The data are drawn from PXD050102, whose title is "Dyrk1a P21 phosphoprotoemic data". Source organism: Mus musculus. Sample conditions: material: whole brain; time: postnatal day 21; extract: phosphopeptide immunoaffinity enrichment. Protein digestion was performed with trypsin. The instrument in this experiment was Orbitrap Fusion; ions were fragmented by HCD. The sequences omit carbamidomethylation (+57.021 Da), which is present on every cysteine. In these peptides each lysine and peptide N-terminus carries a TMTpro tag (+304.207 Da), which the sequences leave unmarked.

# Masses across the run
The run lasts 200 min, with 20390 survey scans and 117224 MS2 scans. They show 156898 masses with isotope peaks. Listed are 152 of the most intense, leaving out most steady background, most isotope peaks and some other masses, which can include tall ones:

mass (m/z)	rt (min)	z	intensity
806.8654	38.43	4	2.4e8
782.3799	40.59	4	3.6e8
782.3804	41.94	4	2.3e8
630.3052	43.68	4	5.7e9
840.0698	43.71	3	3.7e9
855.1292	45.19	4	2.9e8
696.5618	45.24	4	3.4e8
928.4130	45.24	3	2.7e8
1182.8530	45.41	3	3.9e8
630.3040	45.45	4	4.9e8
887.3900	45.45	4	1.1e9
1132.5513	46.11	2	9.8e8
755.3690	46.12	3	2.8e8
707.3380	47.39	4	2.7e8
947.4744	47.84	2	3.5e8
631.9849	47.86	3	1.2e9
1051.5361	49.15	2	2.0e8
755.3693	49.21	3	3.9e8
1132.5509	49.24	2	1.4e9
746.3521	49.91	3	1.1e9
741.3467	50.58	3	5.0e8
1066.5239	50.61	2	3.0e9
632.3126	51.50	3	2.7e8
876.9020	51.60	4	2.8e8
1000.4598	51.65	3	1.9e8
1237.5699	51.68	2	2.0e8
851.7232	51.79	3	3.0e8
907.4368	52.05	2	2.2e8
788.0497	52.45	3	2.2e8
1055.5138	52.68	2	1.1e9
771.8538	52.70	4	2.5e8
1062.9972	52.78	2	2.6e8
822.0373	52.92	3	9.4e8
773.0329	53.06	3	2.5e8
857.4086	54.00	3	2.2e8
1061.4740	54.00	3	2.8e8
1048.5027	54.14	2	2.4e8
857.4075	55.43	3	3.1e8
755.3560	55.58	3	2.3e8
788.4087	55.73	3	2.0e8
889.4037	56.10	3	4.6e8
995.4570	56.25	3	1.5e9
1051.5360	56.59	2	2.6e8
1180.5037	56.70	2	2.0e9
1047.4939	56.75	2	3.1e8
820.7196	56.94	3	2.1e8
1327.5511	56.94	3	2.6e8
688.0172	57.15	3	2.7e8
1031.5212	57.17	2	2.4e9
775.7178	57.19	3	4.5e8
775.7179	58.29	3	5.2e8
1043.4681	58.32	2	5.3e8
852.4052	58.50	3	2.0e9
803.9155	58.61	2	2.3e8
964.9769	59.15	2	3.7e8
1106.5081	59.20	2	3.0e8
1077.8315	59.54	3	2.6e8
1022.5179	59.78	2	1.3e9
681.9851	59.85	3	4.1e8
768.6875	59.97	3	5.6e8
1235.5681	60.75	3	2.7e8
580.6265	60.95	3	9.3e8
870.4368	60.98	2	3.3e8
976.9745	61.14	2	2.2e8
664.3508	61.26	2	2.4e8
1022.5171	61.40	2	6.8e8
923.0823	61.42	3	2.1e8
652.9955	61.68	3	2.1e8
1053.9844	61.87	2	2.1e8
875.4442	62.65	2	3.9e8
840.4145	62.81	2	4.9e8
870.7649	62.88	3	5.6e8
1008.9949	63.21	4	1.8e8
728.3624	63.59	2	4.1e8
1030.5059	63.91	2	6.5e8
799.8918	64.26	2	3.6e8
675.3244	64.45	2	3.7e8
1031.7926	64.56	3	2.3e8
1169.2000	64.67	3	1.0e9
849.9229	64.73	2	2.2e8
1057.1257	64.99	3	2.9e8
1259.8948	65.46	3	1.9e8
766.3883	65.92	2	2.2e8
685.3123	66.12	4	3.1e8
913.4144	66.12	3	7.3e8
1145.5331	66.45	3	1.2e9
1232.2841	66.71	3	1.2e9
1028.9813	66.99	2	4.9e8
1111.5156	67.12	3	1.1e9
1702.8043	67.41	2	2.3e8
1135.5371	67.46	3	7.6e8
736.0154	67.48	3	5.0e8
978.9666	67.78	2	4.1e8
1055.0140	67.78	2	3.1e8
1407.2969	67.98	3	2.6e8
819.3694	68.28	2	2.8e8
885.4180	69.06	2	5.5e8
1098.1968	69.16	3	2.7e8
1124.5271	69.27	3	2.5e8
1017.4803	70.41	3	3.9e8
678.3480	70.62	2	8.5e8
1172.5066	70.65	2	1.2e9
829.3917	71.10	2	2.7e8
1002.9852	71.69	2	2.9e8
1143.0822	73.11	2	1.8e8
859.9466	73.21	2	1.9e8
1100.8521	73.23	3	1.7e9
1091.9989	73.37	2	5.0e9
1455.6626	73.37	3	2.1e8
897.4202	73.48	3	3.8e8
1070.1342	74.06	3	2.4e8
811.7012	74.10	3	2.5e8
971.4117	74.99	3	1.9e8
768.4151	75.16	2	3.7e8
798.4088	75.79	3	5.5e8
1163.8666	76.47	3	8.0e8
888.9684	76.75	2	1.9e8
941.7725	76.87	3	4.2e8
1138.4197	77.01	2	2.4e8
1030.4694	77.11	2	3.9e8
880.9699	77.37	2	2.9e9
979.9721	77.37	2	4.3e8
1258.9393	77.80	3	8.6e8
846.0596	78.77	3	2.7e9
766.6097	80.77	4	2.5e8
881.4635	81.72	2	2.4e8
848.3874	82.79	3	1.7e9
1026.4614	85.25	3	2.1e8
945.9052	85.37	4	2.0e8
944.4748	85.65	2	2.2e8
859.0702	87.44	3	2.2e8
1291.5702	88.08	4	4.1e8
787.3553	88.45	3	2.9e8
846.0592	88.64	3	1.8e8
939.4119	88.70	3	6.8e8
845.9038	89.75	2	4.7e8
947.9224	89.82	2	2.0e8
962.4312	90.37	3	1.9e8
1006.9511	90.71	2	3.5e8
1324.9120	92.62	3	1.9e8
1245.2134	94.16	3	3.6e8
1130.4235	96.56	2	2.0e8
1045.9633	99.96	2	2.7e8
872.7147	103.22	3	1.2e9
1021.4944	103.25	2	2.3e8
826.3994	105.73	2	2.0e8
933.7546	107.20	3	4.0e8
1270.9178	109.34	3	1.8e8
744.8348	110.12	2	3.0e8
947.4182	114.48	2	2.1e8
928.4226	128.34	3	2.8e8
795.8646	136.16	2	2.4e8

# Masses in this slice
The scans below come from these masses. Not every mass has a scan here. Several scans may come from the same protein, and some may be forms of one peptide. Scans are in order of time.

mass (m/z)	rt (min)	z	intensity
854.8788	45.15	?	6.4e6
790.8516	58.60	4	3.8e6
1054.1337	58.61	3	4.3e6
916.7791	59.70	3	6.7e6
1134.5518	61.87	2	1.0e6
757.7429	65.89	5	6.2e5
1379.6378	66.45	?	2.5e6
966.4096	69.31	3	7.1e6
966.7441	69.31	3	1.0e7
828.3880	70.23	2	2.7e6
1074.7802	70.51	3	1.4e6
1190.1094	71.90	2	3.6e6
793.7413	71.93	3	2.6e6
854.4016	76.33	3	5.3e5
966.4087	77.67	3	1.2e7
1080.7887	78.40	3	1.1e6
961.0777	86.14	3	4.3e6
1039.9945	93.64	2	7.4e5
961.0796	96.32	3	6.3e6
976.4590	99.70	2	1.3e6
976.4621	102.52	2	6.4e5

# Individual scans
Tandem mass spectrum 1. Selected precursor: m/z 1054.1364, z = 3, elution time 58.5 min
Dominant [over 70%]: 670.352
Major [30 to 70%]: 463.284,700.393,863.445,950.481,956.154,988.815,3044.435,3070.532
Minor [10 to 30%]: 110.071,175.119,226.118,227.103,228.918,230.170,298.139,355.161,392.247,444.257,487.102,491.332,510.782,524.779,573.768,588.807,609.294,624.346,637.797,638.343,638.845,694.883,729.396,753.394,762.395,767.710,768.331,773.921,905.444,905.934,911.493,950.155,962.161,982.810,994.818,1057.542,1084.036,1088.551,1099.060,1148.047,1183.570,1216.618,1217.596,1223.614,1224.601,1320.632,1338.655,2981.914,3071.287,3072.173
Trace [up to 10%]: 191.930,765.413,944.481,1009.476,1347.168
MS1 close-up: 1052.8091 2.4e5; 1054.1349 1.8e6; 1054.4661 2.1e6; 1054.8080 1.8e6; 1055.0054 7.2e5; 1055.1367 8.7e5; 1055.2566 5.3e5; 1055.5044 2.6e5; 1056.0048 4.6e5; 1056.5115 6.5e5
Candidates, best first:
1. SAPAS(+79.97)PNHAGVLSAHSSGAQT(+79.97)PES(+79.97)LSR - 50%
2. SAPAS(+79.97)PNHAGVLSAHSSGAQT(+79.97)PESLS(+79.97)R - 40%
Annotated peaks under the best match: 175.12 y1 | 768.33 y6 | 392.25 b1 | 463.28 b2 | 1009.48 b7 | 573.77 b8^2 | 637.80 b10^2 | 444.26 y4-H3PO4 | 670.35 y6-H3PO4 | 700.39 b5-H3PO4 | 911.49 b7-H3PO4 | 524.78 b8-H3PO4^2 | 588.81 b10-H3PO4^2 | 638.34 b11-H3PO4^2 | 694.88 b12-H3PO4^2 | 773.92 b14-H3PO4^2 | 1057.54 b20-H3PO4^2 | 1148.05 b21-H3PO4^2 | 110.07 imm H | 638.85 b11-H3PO4^2 iso1

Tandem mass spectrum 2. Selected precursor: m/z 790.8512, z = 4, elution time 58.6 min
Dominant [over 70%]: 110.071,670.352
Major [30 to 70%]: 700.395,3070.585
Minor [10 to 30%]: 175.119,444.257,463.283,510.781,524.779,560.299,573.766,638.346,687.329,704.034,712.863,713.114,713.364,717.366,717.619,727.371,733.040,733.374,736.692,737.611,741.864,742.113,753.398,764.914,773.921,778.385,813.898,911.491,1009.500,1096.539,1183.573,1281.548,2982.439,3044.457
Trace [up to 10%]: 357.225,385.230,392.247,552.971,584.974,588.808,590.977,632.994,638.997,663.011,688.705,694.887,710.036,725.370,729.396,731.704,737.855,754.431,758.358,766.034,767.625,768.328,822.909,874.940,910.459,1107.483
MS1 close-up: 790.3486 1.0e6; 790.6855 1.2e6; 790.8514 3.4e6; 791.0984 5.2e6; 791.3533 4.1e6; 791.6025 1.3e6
Candidates, best first:
1. SAPAS(+79.97)PNHAGVLSAHSSGAQT(+79.97)PESLS(+79.97)R - 85%
2. SAPAS(+79.97)PNHAGVLSAHSSGAQT(+79.97)PES(+79.97)LSR - 10%
Annotated peaks under the best match: 175.12 y1 | 768.33 y6 | 392.25 b1 | 463.28 b2 | 573.77 b8^2 | 687.33 b11^2 | 822.91 b14^2 | 357.23 y3-H3PO4 | 444.26 y4-H3PO4 | 670.35 y6-H3PO4 | 1107.48 y10-H3PO4 | 1281.55 y12-H3PO4 | 700.40 b5-H3PO4 | 911.49 b7-H3PO4 | 524.78 b8-H3PO4^2 | 560.30 b9-H3PO4^2 | 588.81 b10-H3PO4^2 | 638.35 b11-H3PO4^2 | 694.89 b12-H3PO4^2 | 778.39 b13-H2O^2 | 773.92 b14-H3PO4^2 | 813.90 b14-H2O^2 | 110.07 imm H

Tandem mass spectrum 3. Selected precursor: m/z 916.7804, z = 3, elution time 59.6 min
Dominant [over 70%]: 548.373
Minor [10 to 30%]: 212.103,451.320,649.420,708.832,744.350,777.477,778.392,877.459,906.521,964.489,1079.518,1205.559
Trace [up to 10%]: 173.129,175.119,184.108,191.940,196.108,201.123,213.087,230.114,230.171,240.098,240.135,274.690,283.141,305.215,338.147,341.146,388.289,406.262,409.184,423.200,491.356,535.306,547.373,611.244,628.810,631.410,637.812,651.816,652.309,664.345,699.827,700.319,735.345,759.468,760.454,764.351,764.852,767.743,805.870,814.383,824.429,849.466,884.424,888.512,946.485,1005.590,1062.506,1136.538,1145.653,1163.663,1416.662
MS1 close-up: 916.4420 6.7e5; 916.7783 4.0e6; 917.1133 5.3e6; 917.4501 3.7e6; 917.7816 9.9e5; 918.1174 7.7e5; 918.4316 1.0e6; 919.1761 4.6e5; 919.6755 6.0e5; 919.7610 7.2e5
Candidates, best first:
1. TEENVSDGS(+79.97)PNAGTVEQTPK - 99%
Annotated peaks: 451.32 y1 | 548.37 y2 | 274.69 y2^2 | 649.42 y3 | 777.48 y4 | 906.52 y5 | 1005.59 y6 | 1163.66 y8 | 406.26 b1 | 535.31 b2 | 664.35 b3 | 778.39 b4 | 877.46 b5 | 964.49 b6 | 1079.52 b7 | 1136.54 b8 | 631.41 y3-H2O | 759.47 y4-H2O | 760.45 y4-NH3 | 888.51 y5-H2O | 1145.65 y8-H2O | 946.49 b6-H2O | 1205.56 b9-H3PO4 | 1416.66 b11-H3PO4 | 849.47 a5 | 173.13 internal-TV-CO | 184.11 internal-PN-CO | 201.12 internal-TV | 212.10 internal-PN | 230.11 internal-QT | 283.14 internal-PNA | 305.22 intact tag

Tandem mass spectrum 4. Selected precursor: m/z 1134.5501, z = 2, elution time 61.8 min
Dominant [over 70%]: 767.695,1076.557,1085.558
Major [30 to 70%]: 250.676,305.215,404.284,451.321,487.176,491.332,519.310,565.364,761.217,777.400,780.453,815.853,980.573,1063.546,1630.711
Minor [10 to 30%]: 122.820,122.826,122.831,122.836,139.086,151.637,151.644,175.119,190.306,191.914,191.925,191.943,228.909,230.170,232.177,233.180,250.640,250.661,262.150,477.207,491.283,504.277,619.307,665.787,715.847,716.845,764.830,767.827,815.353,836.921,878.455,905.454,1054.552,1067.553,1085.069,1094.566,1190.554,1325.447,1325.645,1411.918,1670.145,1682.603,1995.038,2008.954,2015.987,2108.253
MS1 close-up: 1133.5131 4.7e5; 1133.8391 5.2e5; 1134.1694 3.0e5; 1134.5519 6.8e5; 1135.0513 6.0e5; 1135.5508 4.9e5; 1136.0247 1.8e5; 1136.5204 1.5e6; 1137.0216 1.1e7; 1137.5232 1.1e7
Candidates, best first:
1. VDEETS(+79.97)QDSLSQNK - 90%
2. VDEET(+79.97)SQDSLSQNK - 10%
Annotated peaks under the best match: 451.32 y1 | 565.36 y2 | 780.45 y4 | 980.57 y6 | 404.28 b1 | 519.31 b2 | 777.40 b4 | 1190.55 b8-H3PO4 | 1085.56 prec-H3PO4^2 | 305.22 intact tag

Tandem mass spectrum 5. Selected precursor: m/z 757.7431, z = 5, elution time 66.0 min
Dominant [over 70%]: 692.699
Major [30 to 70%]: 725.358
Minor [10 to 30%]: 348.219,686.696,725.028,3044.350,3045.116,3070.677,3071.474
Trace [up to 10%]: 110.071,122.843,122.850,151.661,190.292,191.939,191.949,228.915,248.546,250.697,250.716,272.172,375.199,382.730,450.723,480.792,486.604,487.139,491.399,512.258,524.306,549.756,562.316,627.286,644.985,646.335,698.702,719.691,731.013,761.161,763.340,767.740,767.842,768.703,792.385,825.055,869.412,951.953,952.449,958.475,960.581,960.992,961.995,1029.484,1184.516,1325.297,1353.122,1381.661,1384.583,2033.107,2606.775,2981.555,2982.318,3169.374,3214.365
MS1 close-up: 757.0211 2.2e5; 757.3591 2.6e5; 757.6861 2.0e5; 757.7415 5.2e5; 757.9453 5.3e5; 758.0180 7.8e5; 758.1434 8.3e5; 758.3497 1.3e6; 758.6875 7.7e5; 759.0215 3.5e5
Candidates, best first:
1. EAGHGPGKDEM(+15.99)T(+79.97)DEELAEGEEEIDHAER - 90%
Annotated peaks: 375.20 y3 | 512.26 y4 | 627.29 y5 | 869.41 y7 | 1184.52 y10 | 562.32 b3 | 486.60 b9^3 | 763.34 b15^3 | 110.07 imm H

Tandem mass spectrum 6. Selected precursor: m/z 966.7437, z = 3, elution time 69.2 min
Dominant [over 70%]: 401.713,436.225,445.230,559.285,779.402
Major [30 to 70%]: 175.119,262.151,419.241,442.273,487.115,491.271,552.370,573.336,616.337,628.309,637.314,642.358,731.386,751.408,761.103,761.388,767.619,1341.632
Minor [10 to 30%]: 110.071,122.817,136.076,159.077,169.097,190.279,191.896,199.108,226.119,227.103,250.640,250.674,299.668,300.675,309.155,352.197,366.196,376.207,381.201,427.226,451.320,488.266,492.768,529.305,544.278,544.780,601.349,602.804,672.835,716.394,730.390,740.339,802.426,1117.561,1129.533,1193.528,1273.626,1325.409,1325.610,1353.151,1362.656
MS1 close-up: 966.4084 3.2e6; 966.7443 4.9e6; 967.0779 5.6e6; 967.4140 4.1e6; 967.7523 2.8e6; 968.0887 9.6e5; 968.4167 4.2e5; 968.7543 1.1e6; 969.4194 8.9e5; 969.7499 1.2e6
Candidates, best first:
1. HSSYPAGTEEDEGM(+15.99)EEELS(+79.97)PFR as its M+1 isotope - 90%
Annotated peaks: 175.12 y1 | 419.24 y3 | 442.27 b1 | 529.31 b2 | 616.34 b3 | 779.40 b4 | 488.27 y4-H3PO4 | 601.35 y5-H3PO4 | 730.39 y6-H3PO4 | 299.67 b3-H2O^2 | 761.39 b4-H2O | 381.20 b4-H2O^2 | 544.28 b8-H2O^2 | 751.41 a4 | 226.12 internal-PAG | 110.07 imm H | 136.08 imm Y | 544.78 b8-H2O^2 iso1

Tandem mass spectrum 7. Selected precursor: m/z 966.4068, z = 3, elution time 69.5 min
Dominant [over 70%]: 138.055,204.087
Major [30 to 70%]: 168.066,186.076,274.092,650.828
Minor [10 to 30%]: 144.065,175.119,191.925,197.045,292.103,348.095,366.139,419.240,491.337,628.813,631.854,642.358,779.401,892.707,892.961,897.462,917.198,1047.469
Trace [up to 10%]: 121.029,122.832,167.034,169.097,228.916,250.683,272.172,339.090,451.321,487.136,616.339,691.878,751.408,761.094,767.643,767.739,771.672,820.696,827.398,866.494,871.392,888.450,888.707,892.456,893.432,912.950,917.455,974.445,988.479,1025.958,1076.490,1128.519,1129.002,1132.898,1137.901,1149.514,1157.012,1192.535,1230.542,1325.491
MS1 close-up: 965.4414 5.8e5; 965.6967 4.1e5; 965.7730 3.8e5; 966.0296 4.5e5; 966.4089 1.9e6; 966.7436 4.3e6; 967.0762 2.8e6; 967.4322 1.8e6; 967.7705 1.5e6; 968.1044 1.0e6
Candidates, best first:
1. HSSYPAGTEEDEGM(+15.99)EEELS(+79.97)PFR - 90%
Annotated peaks: 175.12 y1 | 419.24 y3 | 616.34 b3 | 779.40 b4 | 988.48 y8-H3PO4 | 1192.54 y10-H3PO4 | 751.41 a4

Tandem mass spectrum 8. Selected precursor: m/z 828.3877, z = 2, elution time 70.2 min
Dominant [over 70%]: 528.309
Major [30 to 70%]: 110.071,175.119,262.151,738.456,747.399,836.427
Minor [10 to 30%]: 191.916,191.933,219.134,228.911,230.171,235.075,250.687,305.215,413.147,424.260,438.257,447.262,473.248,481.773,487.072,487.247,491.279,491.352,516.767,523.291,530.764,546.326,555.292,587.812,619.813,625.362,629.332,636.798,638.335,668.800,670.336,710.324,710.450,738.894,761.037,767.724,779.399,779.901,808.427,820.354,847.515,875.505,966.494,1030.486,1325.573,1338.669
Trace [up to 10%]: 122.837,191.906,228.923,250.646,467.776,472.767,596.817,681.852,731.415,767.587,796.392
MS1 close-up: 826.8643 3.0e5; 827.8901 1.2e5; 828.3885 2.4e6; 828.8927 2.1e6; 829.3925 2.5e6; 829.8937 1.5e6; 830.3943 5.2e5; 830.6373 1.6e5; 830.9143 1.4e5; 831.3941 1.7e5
Candidates, best first:
1. PGS(+79.97)PLHSM(+15.99)ETSL - 99%
Annotated peaks: 219.13 y2 | 820.35 y7 | 1030.49 y9 | 836.43 b5 | 487.25 b6^2 | 530.76 b7^2 | 668.80 b9^2 | 966.49 y9-CH4SO | 528.31 b3-H3PO4 | 625.36 b4-H3PO4 | 738.46 b5-H3PO4 | 875.51 b6-H3PO4 | 438.26 b6-H3PO4^2 | 481.77 b7-H3PO4^2 | 555.29 b8-H3PO4^2 | 619.81 b9-H3PO4^2 | 670.34 b10-H3PO4^2 | 710.32 b10-H2O^2 | 808.43 a5 | 779.40 prec-H3PO4^2 | 796.39 prec-CH4SO^2 | 235.08 internal-SM(+15.99) | 110.07 imm H | 305.22 intact tag | 779.90 prec-H3PO4^2 iso1

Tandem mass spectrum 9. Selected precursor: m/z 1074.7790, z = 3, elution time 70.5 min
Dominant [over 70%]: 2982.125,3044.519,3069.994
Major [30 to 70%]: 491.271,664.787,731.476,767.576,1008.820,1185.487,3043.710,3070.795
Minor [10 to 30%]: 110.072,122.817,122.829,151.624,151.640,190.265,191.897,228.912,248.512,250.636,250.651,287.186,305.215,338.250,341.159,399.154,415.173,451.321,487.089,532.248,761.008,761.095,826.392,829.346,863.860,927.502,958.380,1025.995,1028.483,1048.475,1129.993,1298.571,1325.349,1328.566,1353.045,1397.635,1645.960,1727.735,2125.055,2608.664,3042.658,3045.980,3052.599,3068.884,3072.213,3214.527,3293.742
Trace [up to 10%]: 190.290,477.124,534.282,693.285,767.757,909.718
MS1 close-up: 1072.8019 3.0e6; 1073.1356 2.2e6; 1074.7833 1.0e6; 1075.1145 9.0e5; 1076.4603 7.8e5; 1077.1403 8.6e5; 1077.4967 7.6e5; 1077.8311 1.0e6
Candidates, best first:
1. NDYEEDDLVVS(+79.97)DDPSSVEHCENNR as its M+1 isotope - 90%
Annotated peaks: 532.25 y4 | 415.17 y6^2 | 958.38 y7 | 1328.57 y11 | 664.79 y11^2 | 534.28 b2 | 826.39 b4 | 1185.49 b7 | 1298.57 b8 | 1397.64 b9 | 863.86 y15-H3PO4^2 | 1353.05 y23-H3PO4^2 | 110.07 imm H | 305.22 intact tag

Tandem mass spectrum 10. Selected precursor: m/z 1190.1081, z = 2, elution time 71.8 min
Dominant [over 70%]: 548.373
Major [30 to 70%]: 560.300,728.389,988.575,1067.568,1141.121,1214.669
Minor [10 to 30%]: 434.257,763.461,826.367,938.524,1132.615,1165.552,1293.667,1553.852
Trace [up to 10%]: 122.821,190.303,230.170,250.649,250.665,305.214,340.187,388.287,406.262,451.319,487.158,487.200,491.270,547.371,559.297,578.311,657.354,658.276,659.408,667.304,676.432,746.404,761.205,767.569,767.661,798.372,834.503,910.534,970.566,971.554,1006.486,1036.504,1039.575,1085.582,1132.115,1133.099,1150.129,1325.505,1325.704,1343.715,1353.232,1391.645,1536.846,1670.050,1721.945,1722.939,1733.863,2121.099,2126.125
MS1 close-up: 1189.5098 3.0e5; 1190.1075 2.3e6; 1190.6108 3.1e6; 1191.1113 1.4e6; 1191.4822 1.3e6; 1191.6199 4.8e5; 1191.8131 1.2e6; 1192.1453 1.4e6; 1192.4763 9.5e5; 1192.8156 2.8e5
Candidates, best first:
1. EGS(+79.97)PAPLEPEPGASQPK - 99%
Annotated peaks: 451.32 y1 | 548.37 y2 | 676.43 y3 | 763.46 y4 | 834.50 y5 | 988.58 y7 | 1214.67 y9 | 1343.72 y10 | 1553.85 y12 | 1721.95 y14 | 434.26 b1 | 658.28 b3 | 826.37 b5 | 1036.50 b7 | 1165.55 b8 | 1391.65 b10 | 659.41 y3-NH3 | 970.57 y7-H2O | 971.55 y7-NH3 | 1325.70 y10-H2O | 560.30 b3-H3PO4 | 657.35 b4-H3PO4 | 728.39 b5-H3PO4 | 938.52 b7-H3PO4 | 1067.57 b8-H3PO4 | 1293.67 b10-H3PO4 | 1733.86 b15-H3PO4 | 406.26 a1 | 798.37 a5 | 1141.12 prec-H3PO4^2 | 340.19 internal-PLE | 305.21 intact tag | 1722.94 y14 iso1

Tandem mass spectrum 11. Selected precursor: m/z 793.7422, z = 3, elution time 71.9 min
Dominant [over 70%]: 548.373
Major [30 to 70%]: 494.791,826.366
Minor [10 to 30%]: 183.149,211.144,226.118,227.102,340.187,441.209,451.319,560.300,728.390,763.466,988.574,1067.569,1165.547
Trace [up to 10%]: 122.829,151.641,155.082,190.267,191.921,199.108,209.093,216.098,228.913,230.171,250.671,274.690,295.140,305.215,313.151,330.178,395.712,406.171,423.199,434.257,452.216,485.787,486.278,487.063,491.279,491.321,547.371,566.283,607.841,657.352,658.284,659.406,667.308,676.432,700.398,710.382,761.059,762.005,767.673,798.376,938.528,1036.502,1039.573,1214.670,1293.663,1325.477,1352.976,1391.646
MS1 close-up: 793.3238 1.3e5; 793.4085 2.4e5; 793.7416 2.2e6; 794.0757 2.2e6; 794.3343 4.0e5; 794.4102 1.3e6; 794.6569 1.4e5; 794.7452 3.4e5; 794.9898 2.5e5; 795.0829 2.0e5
The same neutral mass as scan 10, at another charge and at about the same time. The peaks in common include that scan's b8, b10, y1, y2, y3, y4, y7 and y9.
Candidates, best first:
1. EGS(+79.97)PAPLEPEPGASQPK - 99%
Annotated peaks: 451.32 y1 | 548.37 y2 | 274.69 y2^2 | 676.43 y3 | 763.47 y4 | 988.57 y7 | 494.79 y7^2 | 1214.67 y9 | 607.84 y9^2 | 434.26 b1 | 491.28 b2 | 826.37 b5 | 1036.50 b7 | 1165.55 b8 | 1391.65 b10 | 659.41 y3-NH3 | 485.79 y7-H2O^2 | 486.28 y7-NH3^2 | 560.30 b3-H3PO4 | 657.35 b4-H3PO4 | 728.39 b5-H3PO4 | 938.53 b7-H3PO4 | 1067.57 b8-H3PO4 | 1293.66 b10-H3PO4 | 798.38 a5 | 155.08 internal-PG | 183.15 internal-PL-CO | 199.11 internal-EP-CO | 209.09 internal-EP-H2O | 211.14 internal-PL | 216.10 internal-SQ | 226.12 internal-QP | 227.10 internal-EP | 295.14 internal-SQP-H2O | 313.15 internal-SQP | 340.19 internal-PLE | 441.21 internal-PGASQ | 452.22 internal-PEPGA | 566.28 internal-PLEPE | 305.22 intact tag

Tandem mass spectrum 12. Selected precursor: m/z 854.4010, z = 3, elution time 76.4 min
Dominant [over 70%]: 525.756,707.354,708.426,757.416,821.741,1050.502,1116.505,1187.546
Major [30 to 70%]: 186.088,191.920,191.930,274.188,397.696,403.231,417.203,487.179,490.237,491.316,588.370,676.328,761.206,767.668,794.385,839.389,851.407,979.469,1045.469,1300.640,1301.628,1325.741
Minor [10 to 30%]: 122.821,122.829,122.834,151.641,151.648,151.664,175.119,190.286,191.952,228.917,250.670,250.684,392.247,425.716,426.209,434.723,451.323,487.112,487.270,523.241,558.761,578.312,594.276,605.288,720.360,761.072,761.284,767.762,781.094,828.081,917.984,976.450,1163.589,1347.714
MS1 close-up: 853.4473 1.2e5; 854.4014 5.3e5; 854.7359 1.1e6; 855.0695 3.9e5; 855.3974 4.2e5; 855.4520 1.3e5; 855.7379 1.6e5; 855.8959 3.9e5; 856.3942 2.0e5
Candidates, best first:
1. SADESGQALLAAS(+79.97)HYASDEVR - 99%
Annotated peaks: 175.12 y1 | 274.19 y2 | 403.23 y3 | 605.29 y5 | 676.33 y6 | 839.39 y7 | 976.45 y8 | 392.25 b1 | 578.31 b3 | 707.35 b4 | 794.39 b5 | 851.41 b6 | 979.47 b7 | 1050.50 b8 | 1163.59 b9 | 1347.71 b11 | 1045.47 y9-H3PO4 | 523.24 y9-H3PO4^2 | 1116.51 y10-H3PO4 | 558.76 y10-H3PO4^2 | 1187.55 y11-H3PO4 | 594.28 y11-H3PO4^2 | 1300.64 y12-H3PO4 | 821.74 prec-H3PO4^3 | 186.09 internal-GQ

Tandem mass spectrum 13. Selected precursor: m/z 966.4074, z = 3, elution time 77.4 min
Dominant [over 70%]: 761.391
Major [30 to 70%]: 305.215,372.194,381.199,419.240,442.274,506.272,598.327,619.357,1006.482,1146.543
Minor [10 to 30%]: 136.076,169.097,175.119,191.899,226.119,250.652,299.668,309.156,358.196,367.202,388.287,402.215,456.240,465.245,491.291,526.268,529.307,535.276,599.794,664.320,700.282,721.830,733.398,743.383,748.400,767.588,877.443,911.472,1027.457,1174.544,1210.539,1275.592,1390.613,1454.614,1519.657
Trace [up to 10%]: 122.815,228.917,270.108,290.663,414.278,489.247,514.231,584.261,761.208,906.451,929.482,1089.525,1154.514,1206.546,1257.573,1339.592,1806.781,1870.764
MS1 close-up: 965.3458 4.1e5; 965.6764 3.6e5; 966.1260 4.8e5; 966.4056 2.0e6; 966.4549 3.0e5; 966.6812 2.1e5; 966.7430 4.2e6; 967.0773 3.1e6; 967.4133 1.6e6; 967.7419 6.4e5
Candidates, best first:
1. HSS(+79.97)YPAGTEEDEGM(+15.99)EEELSPFR - 95%
Annotated peaks: 175.12 y1 | 419.24 y3 | 506.27 y4 | 619.36 y5 | 748.40 y6 | 877.44 y7 | 1006.48 y8 | 1210.54 y10 | 1339.59 y11 | 1454.61 y12 | 1870.76 y16 | 442.27 b1 | 529.31 b2 | 1027.46 b6 | 514.23 b6^2 | 402.22 y3-NH3 | 489.25 y4-NH3 | 1089.53 y9-CH4SO | 1146.54 y10-CH4SO | 1275.59 y11-CH4SO | 1390.61 y12-CH4SO | 1519.66 y13-CH4SO | 598.33 b3-H3PO4 | 299.67 b3-H3PO4^2 | 761.39 b4-H3PO4 | 381.20 b4-H3PO4^2 | 929.48 b6-H3PO4 | 465.25 b6-H3PO4^2 | 584.26 b8-H2O^2 | 414.28 a1 | 169.10 internal-PA | 226.12 internal-PAG | 136.08 imm Y | 305.22 intact tag

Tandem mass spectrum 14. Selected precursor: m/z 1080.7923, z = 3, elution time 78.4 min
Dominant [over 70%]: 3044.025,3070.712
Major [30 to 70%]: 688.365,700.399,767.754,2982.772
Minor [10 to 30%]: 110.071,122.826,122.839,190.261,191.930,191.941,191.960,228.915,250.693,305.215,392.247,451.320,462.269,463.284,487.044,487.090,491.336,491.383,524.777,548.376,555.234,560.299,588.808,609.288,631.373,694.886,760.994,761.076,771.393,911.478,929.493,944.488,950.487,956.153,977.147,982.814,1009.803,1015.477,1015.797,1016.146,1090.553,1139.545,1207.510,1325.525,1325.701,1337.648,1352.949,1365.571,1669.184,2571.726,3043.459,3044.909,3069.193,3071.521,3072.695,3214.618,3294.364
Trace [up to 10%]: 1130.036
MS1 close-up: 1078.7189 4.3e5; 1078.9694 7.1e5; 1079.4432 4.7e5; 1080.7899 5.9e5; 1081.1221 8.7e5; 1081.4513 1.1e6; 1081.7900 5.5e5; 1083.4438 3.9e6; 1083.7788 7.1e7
Candidates, best first:
1. SAPAS(+79.97)PNHAGVLSAHS(+79.97)S(+79.97)GAQT(+79.97)PESLSR - 40%
2. SAPAS(+79.97)PNHAGVLS(+79.97)AHSS(+79.97)GAQT(+79.97)PESLSR - 25%
3. SAPAS(+79.97)PNHAGVLS(+79.97)AHS(+79.97)SGAQT(+79.97)PESLSR - 25%
Annotated peaks under the best match: 462.27 y4 | 688.37 y6 | 392.25 b1 | 463.28 b2 | 631.37 b4 | 609.29 b9^2 | 1325.53 b22^2 | 771.39 y7-H3PO4 | 700.40 b5-H3PO4 | 524.78 b8-H3PO4^2 | 560.30 b9-H3PO4^2 | 588.81 b10-H3PO4^2 | 694.89 b12-H3PO4^2 | 110.07 imm H | 305.22 intact tag

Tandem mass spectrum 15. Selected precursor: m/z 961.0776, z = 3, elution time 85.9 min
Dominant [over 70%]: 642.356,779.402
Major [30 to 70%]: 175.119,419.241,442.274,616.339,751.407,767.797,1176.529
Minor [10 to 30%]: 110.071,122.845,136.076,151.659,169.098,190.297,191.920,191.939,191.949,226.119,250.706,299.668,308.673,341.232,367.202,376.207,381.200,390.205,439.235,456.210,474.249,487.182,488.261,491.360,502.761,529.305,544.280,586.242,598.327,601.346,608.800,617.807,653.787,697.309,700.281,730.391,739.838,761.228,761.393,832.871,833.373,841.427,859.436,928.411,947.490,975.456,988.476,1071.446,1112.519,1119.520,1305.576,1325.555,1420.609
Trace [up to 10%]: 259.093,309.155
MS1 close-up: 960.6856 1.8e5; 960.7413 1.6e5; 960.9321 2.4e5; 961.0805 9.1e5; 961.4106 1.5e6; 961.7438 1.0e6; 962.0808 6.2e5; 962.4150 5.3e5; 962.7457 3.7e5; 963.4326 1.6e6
Relative to scan 7, this peptide measures about 15.99 Da lighter. Recurring here: scan 7's b3, b4, y1 and y3.
Candidates, best first:
1. HSSYPAGTEEDEGMEEELS(+79.97)PFR - 99%
Annotated peaks: 175.12 y1 | 419.24 y3 | 586.24 y4 | 442.27 b1 | 529.31 b2 | 616.34 b3 | 308.67 b3^2 | 779.40 b4 | 390.21 b4^2 | 947.49 b6 | 474.25 b6^2 | 502.76 b7^2 | 617.81 b9^2 | 739.84 b11^2 | 832.87 b13^2 | 488.26 y4-H3PO4 | 601.35 y5-H3PO4 | 730.39 y6-H3PO4 | 859.44 y7-H3PO4 | 988.48 y8-H3PO4 | 1119.52 y9-H3PO4 | 1176.53 y10-H3PO4 | 1305.58 y11-H3PO4 | 1420.61 y12-H3PO4 | 598.33 b3-H2O | 299.67 b3-H2O^2 | 761.39 b4-H2O | 381.20 b4-H2O^2 | 544.28 b8-H2O^2 | 608.80 b9-H2O^2 | 751.41 a4 | 169.10 internal-PA | 226.12 internal-PAG | 259.09 internal-EE | 456.21 internal-PAGTE | 110.07 imm H | 136.08 imm Y | 833.37 b13^2 iso1

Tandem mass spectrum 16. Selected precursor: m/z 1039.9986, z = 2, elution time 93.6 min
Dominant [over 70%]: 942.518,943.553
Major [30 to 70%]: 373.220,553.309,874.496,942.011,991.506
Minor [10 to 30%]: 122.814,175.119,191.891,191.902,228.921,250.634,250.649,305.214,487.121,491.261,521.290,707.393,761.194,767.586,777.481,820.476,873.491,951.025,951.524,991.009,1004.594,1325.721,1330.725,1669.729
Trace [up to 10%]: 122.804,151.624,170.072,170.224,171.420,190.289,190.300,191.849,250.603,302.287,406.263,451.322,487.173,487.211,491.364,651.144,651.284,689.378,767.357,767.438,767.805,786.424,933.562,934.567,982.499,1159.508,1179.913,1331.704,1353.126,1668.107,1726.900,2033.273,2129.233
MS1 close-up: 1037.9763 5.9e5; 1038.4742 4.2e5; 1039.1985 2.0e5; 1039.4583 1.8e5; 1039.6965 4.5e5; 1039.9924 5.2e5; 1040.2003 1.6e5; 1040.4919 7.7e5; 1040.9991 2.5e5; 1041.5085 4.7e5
Candidates, best first:
1. TDSVIIADQT(+79.97)PT(+79.97)PTR - 99%
Annotated peaks: 175.12 y1 | 373.22 y3 | 651.28 y5 | 406.26 b1 | 521.29 b2 | 707.39 b4 | 820.48 b5 | 933.56 b6 | 1004.59 b7 | 553.31 y5-H3PO4 | 689.38 b4-H2O | 1330.73 b10-H3PO4 | 991.01 prec-H3PO4^2 | 305.21 intact tag

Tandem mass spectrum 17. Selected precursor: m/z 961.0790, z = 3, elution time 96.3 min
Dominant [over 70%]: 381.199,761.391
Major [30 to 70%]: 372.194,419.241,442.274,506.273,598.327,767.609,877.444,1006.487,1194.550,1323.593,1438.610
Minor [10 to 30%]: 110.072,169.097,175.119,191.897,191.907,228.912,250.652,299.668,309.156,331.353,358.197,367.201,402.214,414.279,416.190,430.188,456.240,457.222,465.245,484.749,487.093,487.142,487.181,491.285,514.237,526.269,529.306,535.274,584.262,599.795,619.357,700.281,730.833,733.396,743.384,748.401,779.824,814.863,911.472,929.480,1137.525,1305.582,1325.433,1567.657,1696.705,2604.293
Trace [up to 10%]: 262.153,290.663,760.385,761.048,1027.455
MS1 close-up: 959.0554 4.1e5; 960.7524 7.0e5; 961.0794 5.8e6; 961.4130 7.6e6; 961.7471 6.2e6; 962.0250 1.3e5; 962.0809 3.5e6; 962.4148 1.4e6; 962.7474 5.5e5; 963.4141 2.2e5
Same precursor as scan 15, but 10 min later. A modification may sit on another residue here, which would move the fragments between the two sites. The peaks in common include scan 15's b1, b2, y1 and y3.
Candidates, best first:
1. HSS(+79.97)YPAGTEEDEGMEEELSPFR - 95%
Annotated peaks: 175.12 y1 | 419.24 y3 | 506.27 y4 | 619.36 y5 | 748.40 y6 | 877.44 y7 | 1006.49 y8 | 1137.53 y9 | 1194.55 y10 | 1323.59 y11 | 1438.61 y12 | 1567.66 y13 | 1696.71 y14 | 442.27 b1 | 529.31 b2 | 430.19 b4^2 | 1027.46 b6 | 514.24 b6^2 | 779.82 b11^2 | 402.21 y3-NH3 | 1305.58 y11-H2O | 598.33 b3-H3PO4 | 299.67 b3-H3PO4^2 | 761.39 b4-H3PO4 | 381.20 b4-H3PO4^2 | 929.48 b6-H3PO4 | 465.25 b6-H3PO4^2 | 584.26 b8-H2O^2 | 730.83 b11-H3PO4^2 | 414.28 a1 | 169.10 internal-PA | 110.07 imm H

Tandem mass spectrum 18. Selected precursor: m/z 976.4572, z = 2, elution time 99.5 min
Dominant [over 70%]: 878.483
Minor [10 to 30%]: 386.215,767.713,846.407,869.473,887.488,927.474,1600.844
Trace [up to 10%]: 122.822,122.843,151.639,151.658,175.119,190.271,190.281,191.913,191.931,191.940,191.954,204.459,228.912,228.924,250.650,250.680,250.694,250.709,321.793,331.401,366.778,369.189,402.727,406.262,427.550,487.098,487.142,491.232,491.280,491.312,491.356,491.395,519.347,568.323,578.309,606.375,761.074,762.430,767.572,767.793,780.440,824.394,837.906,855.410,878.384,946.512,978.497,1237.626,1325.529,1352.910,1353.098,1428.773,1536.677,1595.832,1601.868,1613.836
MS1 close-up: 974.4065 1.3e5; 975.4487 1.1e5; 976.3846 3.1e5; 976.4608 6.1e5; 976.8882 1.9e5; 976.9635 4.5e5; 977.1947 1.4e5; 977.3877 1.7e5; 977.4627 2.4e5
Candidates, best first:
1. TISSSPS(+79.97)IES(+79.97)LPGGR - 75%
2. TISSS(+79.97)PSIES(+79.97)LPGGR - 15%
3. TISS(+79.97)SPSIES(+79.97)LPGGR - 5%
Annotated peaks under the best match: 175.12 y1 | 386.22 y4 | 406.26 b1 | 519.35 b2 | 606.38 b3 | 780.44 b5 | 369.19 y4-NH3 | 568.32 y6-H3PO4 | 762.43 b5-H2O | 946.51 b7-H3PO4 | 491.36 a2 | 927.47 prec-H3PO4^2

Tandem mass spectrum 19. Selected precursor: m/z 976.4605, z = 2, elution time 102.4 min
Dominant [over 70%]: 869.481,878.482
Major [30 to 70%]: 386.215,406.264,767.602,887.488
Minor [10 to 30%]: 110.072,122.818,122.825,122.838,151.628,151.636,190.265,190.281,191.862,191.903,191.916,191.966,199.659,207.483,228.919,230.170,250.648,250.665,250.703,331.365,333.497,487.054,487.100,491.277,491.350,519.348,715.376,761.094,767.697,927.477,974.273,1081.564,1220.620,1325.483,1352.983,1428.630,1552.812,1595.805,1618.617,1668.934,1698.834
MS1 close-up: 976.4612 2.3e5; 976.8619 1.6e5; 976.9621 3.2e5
Candidates, best first:
1. TISS(+79.97)S(+79.97)PSIESLPGGR - 35%
2. TISS(+79.97)SPS(+79.97)IESLPGGR - 20%
3. TIS(+79.97)SS(+79.97)PSIESLPGGR - 15%
4. TIS(+79.97)SSPS(+79.97)IESLPGGR - 10%
Annotated peaks under the best match: 386.22 y4 | 715.38 y7 | 406.26 b1 | 519.35 b2 | 1081.56 y11-H3PO4 | 491.35 a2 | 927.48 prec-H3PO4^2

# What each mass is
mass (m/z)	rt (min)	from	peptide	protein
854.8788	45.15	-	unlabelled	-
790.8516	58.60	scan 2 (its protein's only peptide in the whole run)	SAPAS(+79.97)PNHAGVLSAHSSGAQT(+79.97)PESLS(+79.97)R (site uncertain)	Foxk2 (rests on one peptide)
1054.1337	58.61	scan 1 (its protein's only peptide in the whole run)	SAPAS(+79.97)PNHAGVLSAHSSGAQT(+79.97)PES(+79.97)LSR (site uncertain)	Foxk2 (rests on one peptide)
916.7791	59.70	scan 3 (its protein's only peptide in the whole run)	TEENVSDGS(+79.97)PNAGTVEQTPK	Cdkn1b (rests on one peptide)
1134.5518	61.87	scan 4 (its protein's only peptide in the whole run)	VDEETS(+79.97)QDSLSQNK (site uncertain)	Tgs1 (rests on one peptide)
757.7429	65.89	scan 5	EAGHGPGKDEM(+15.99)T(+79.97)DEELAEGEEEIDHAER	Atp2b3
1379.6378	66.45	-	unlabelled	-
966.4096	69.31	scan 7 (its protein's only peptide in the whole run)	HSSYPAGTEEDEGM(+15.99)EEELS(+79.97)PFR	Bad (rests on one peptide)
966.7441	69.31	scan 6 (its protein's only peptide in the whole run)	HSSYPAGTEEDEGM(+15.99)EEELS(+79.97)PFR as its M+1 isotope	Bad (rests on one peptide)
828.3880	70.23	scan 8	PGS(+79.97)PLHSM(+15.99)ETSL	Atp2b3
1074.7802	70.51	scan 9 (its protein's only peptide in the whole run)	NDYEEDDLVVS(+79.97)DDPSSVEHCENNR as its M+1 isotope	Tgs1 (rests on one peptide)
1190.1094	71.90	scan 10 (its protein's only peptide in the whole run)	EGS(+79.97)PAPLEPEPGASQPK	Foxk2 (rests on one peptide)
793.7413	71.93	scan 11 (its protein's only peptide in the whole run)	EGS(+79.97)PAPLEPEPGASQPK	Foxk2 (rests on one peptide)
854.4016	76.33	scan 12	SADESGQALLAAS(+79.97)HYASDEVR	Sptan1
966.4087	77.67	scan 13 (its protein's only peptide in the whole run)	HSS(+79.97)YPAGTEEDEGM(+15.99)EEELSPFR	Bad (rests on one peptide)
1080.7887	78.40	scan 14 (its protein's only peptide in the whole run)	SAPAS(+79.97)PNHAGVLSAHS(+79.97)S(+79.97)GAQT(+79.97)PESLSR (site uncertain)	Foxk2 (rests on one peptide)
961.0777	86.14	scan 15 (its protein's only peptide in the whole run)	HSSYPAGTEEDEGMEEELS(+79.97)PFR	Bad (rests on one peptide)
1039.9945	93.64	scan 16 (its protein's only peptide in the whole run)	TDSVIIADQT(+79.97)PT(+79.97)PTR	Atf7 (rests on one peptide)
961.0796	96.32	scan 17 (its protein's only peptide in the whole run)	HSS(+79.97)YPAGTEEDEGMEEELSPFR	Bad (rests on one peptide)
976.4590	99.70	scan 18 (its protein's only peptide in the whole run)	TISSSPS(+79.97)IES(+79.97)LPGGR (site uncertain)	Tbc1d5 (rests on one peptide)
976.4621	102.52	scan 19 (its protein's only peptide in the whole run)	TISS(+79.97)S(+79.97)PSIESLPGGR (only a guess)	Tbc1d5, if the peptide is right (rests on one peptide)

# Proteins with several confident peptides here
- Scans 1, 2, 10, 11 and 14: 2 peptides of Forkhead box protein K2 (Foxk2, Q3UCQ1). These scans cover residues 360-403 of its 651 residues.
- Scans 4 and 9: 2 peptides of Trimethylguanosine synthase (Tgs1, Q923W1). These scans cover residues 142-165 and 520-533 of its 853 residues.
- Scans 5 and 8: 2 peptides of Calcium-transporting ATPase (Atp2b3, Q0VF55). These scans cover residues 1068-1095 and 1209-1220 of its 1220 residues.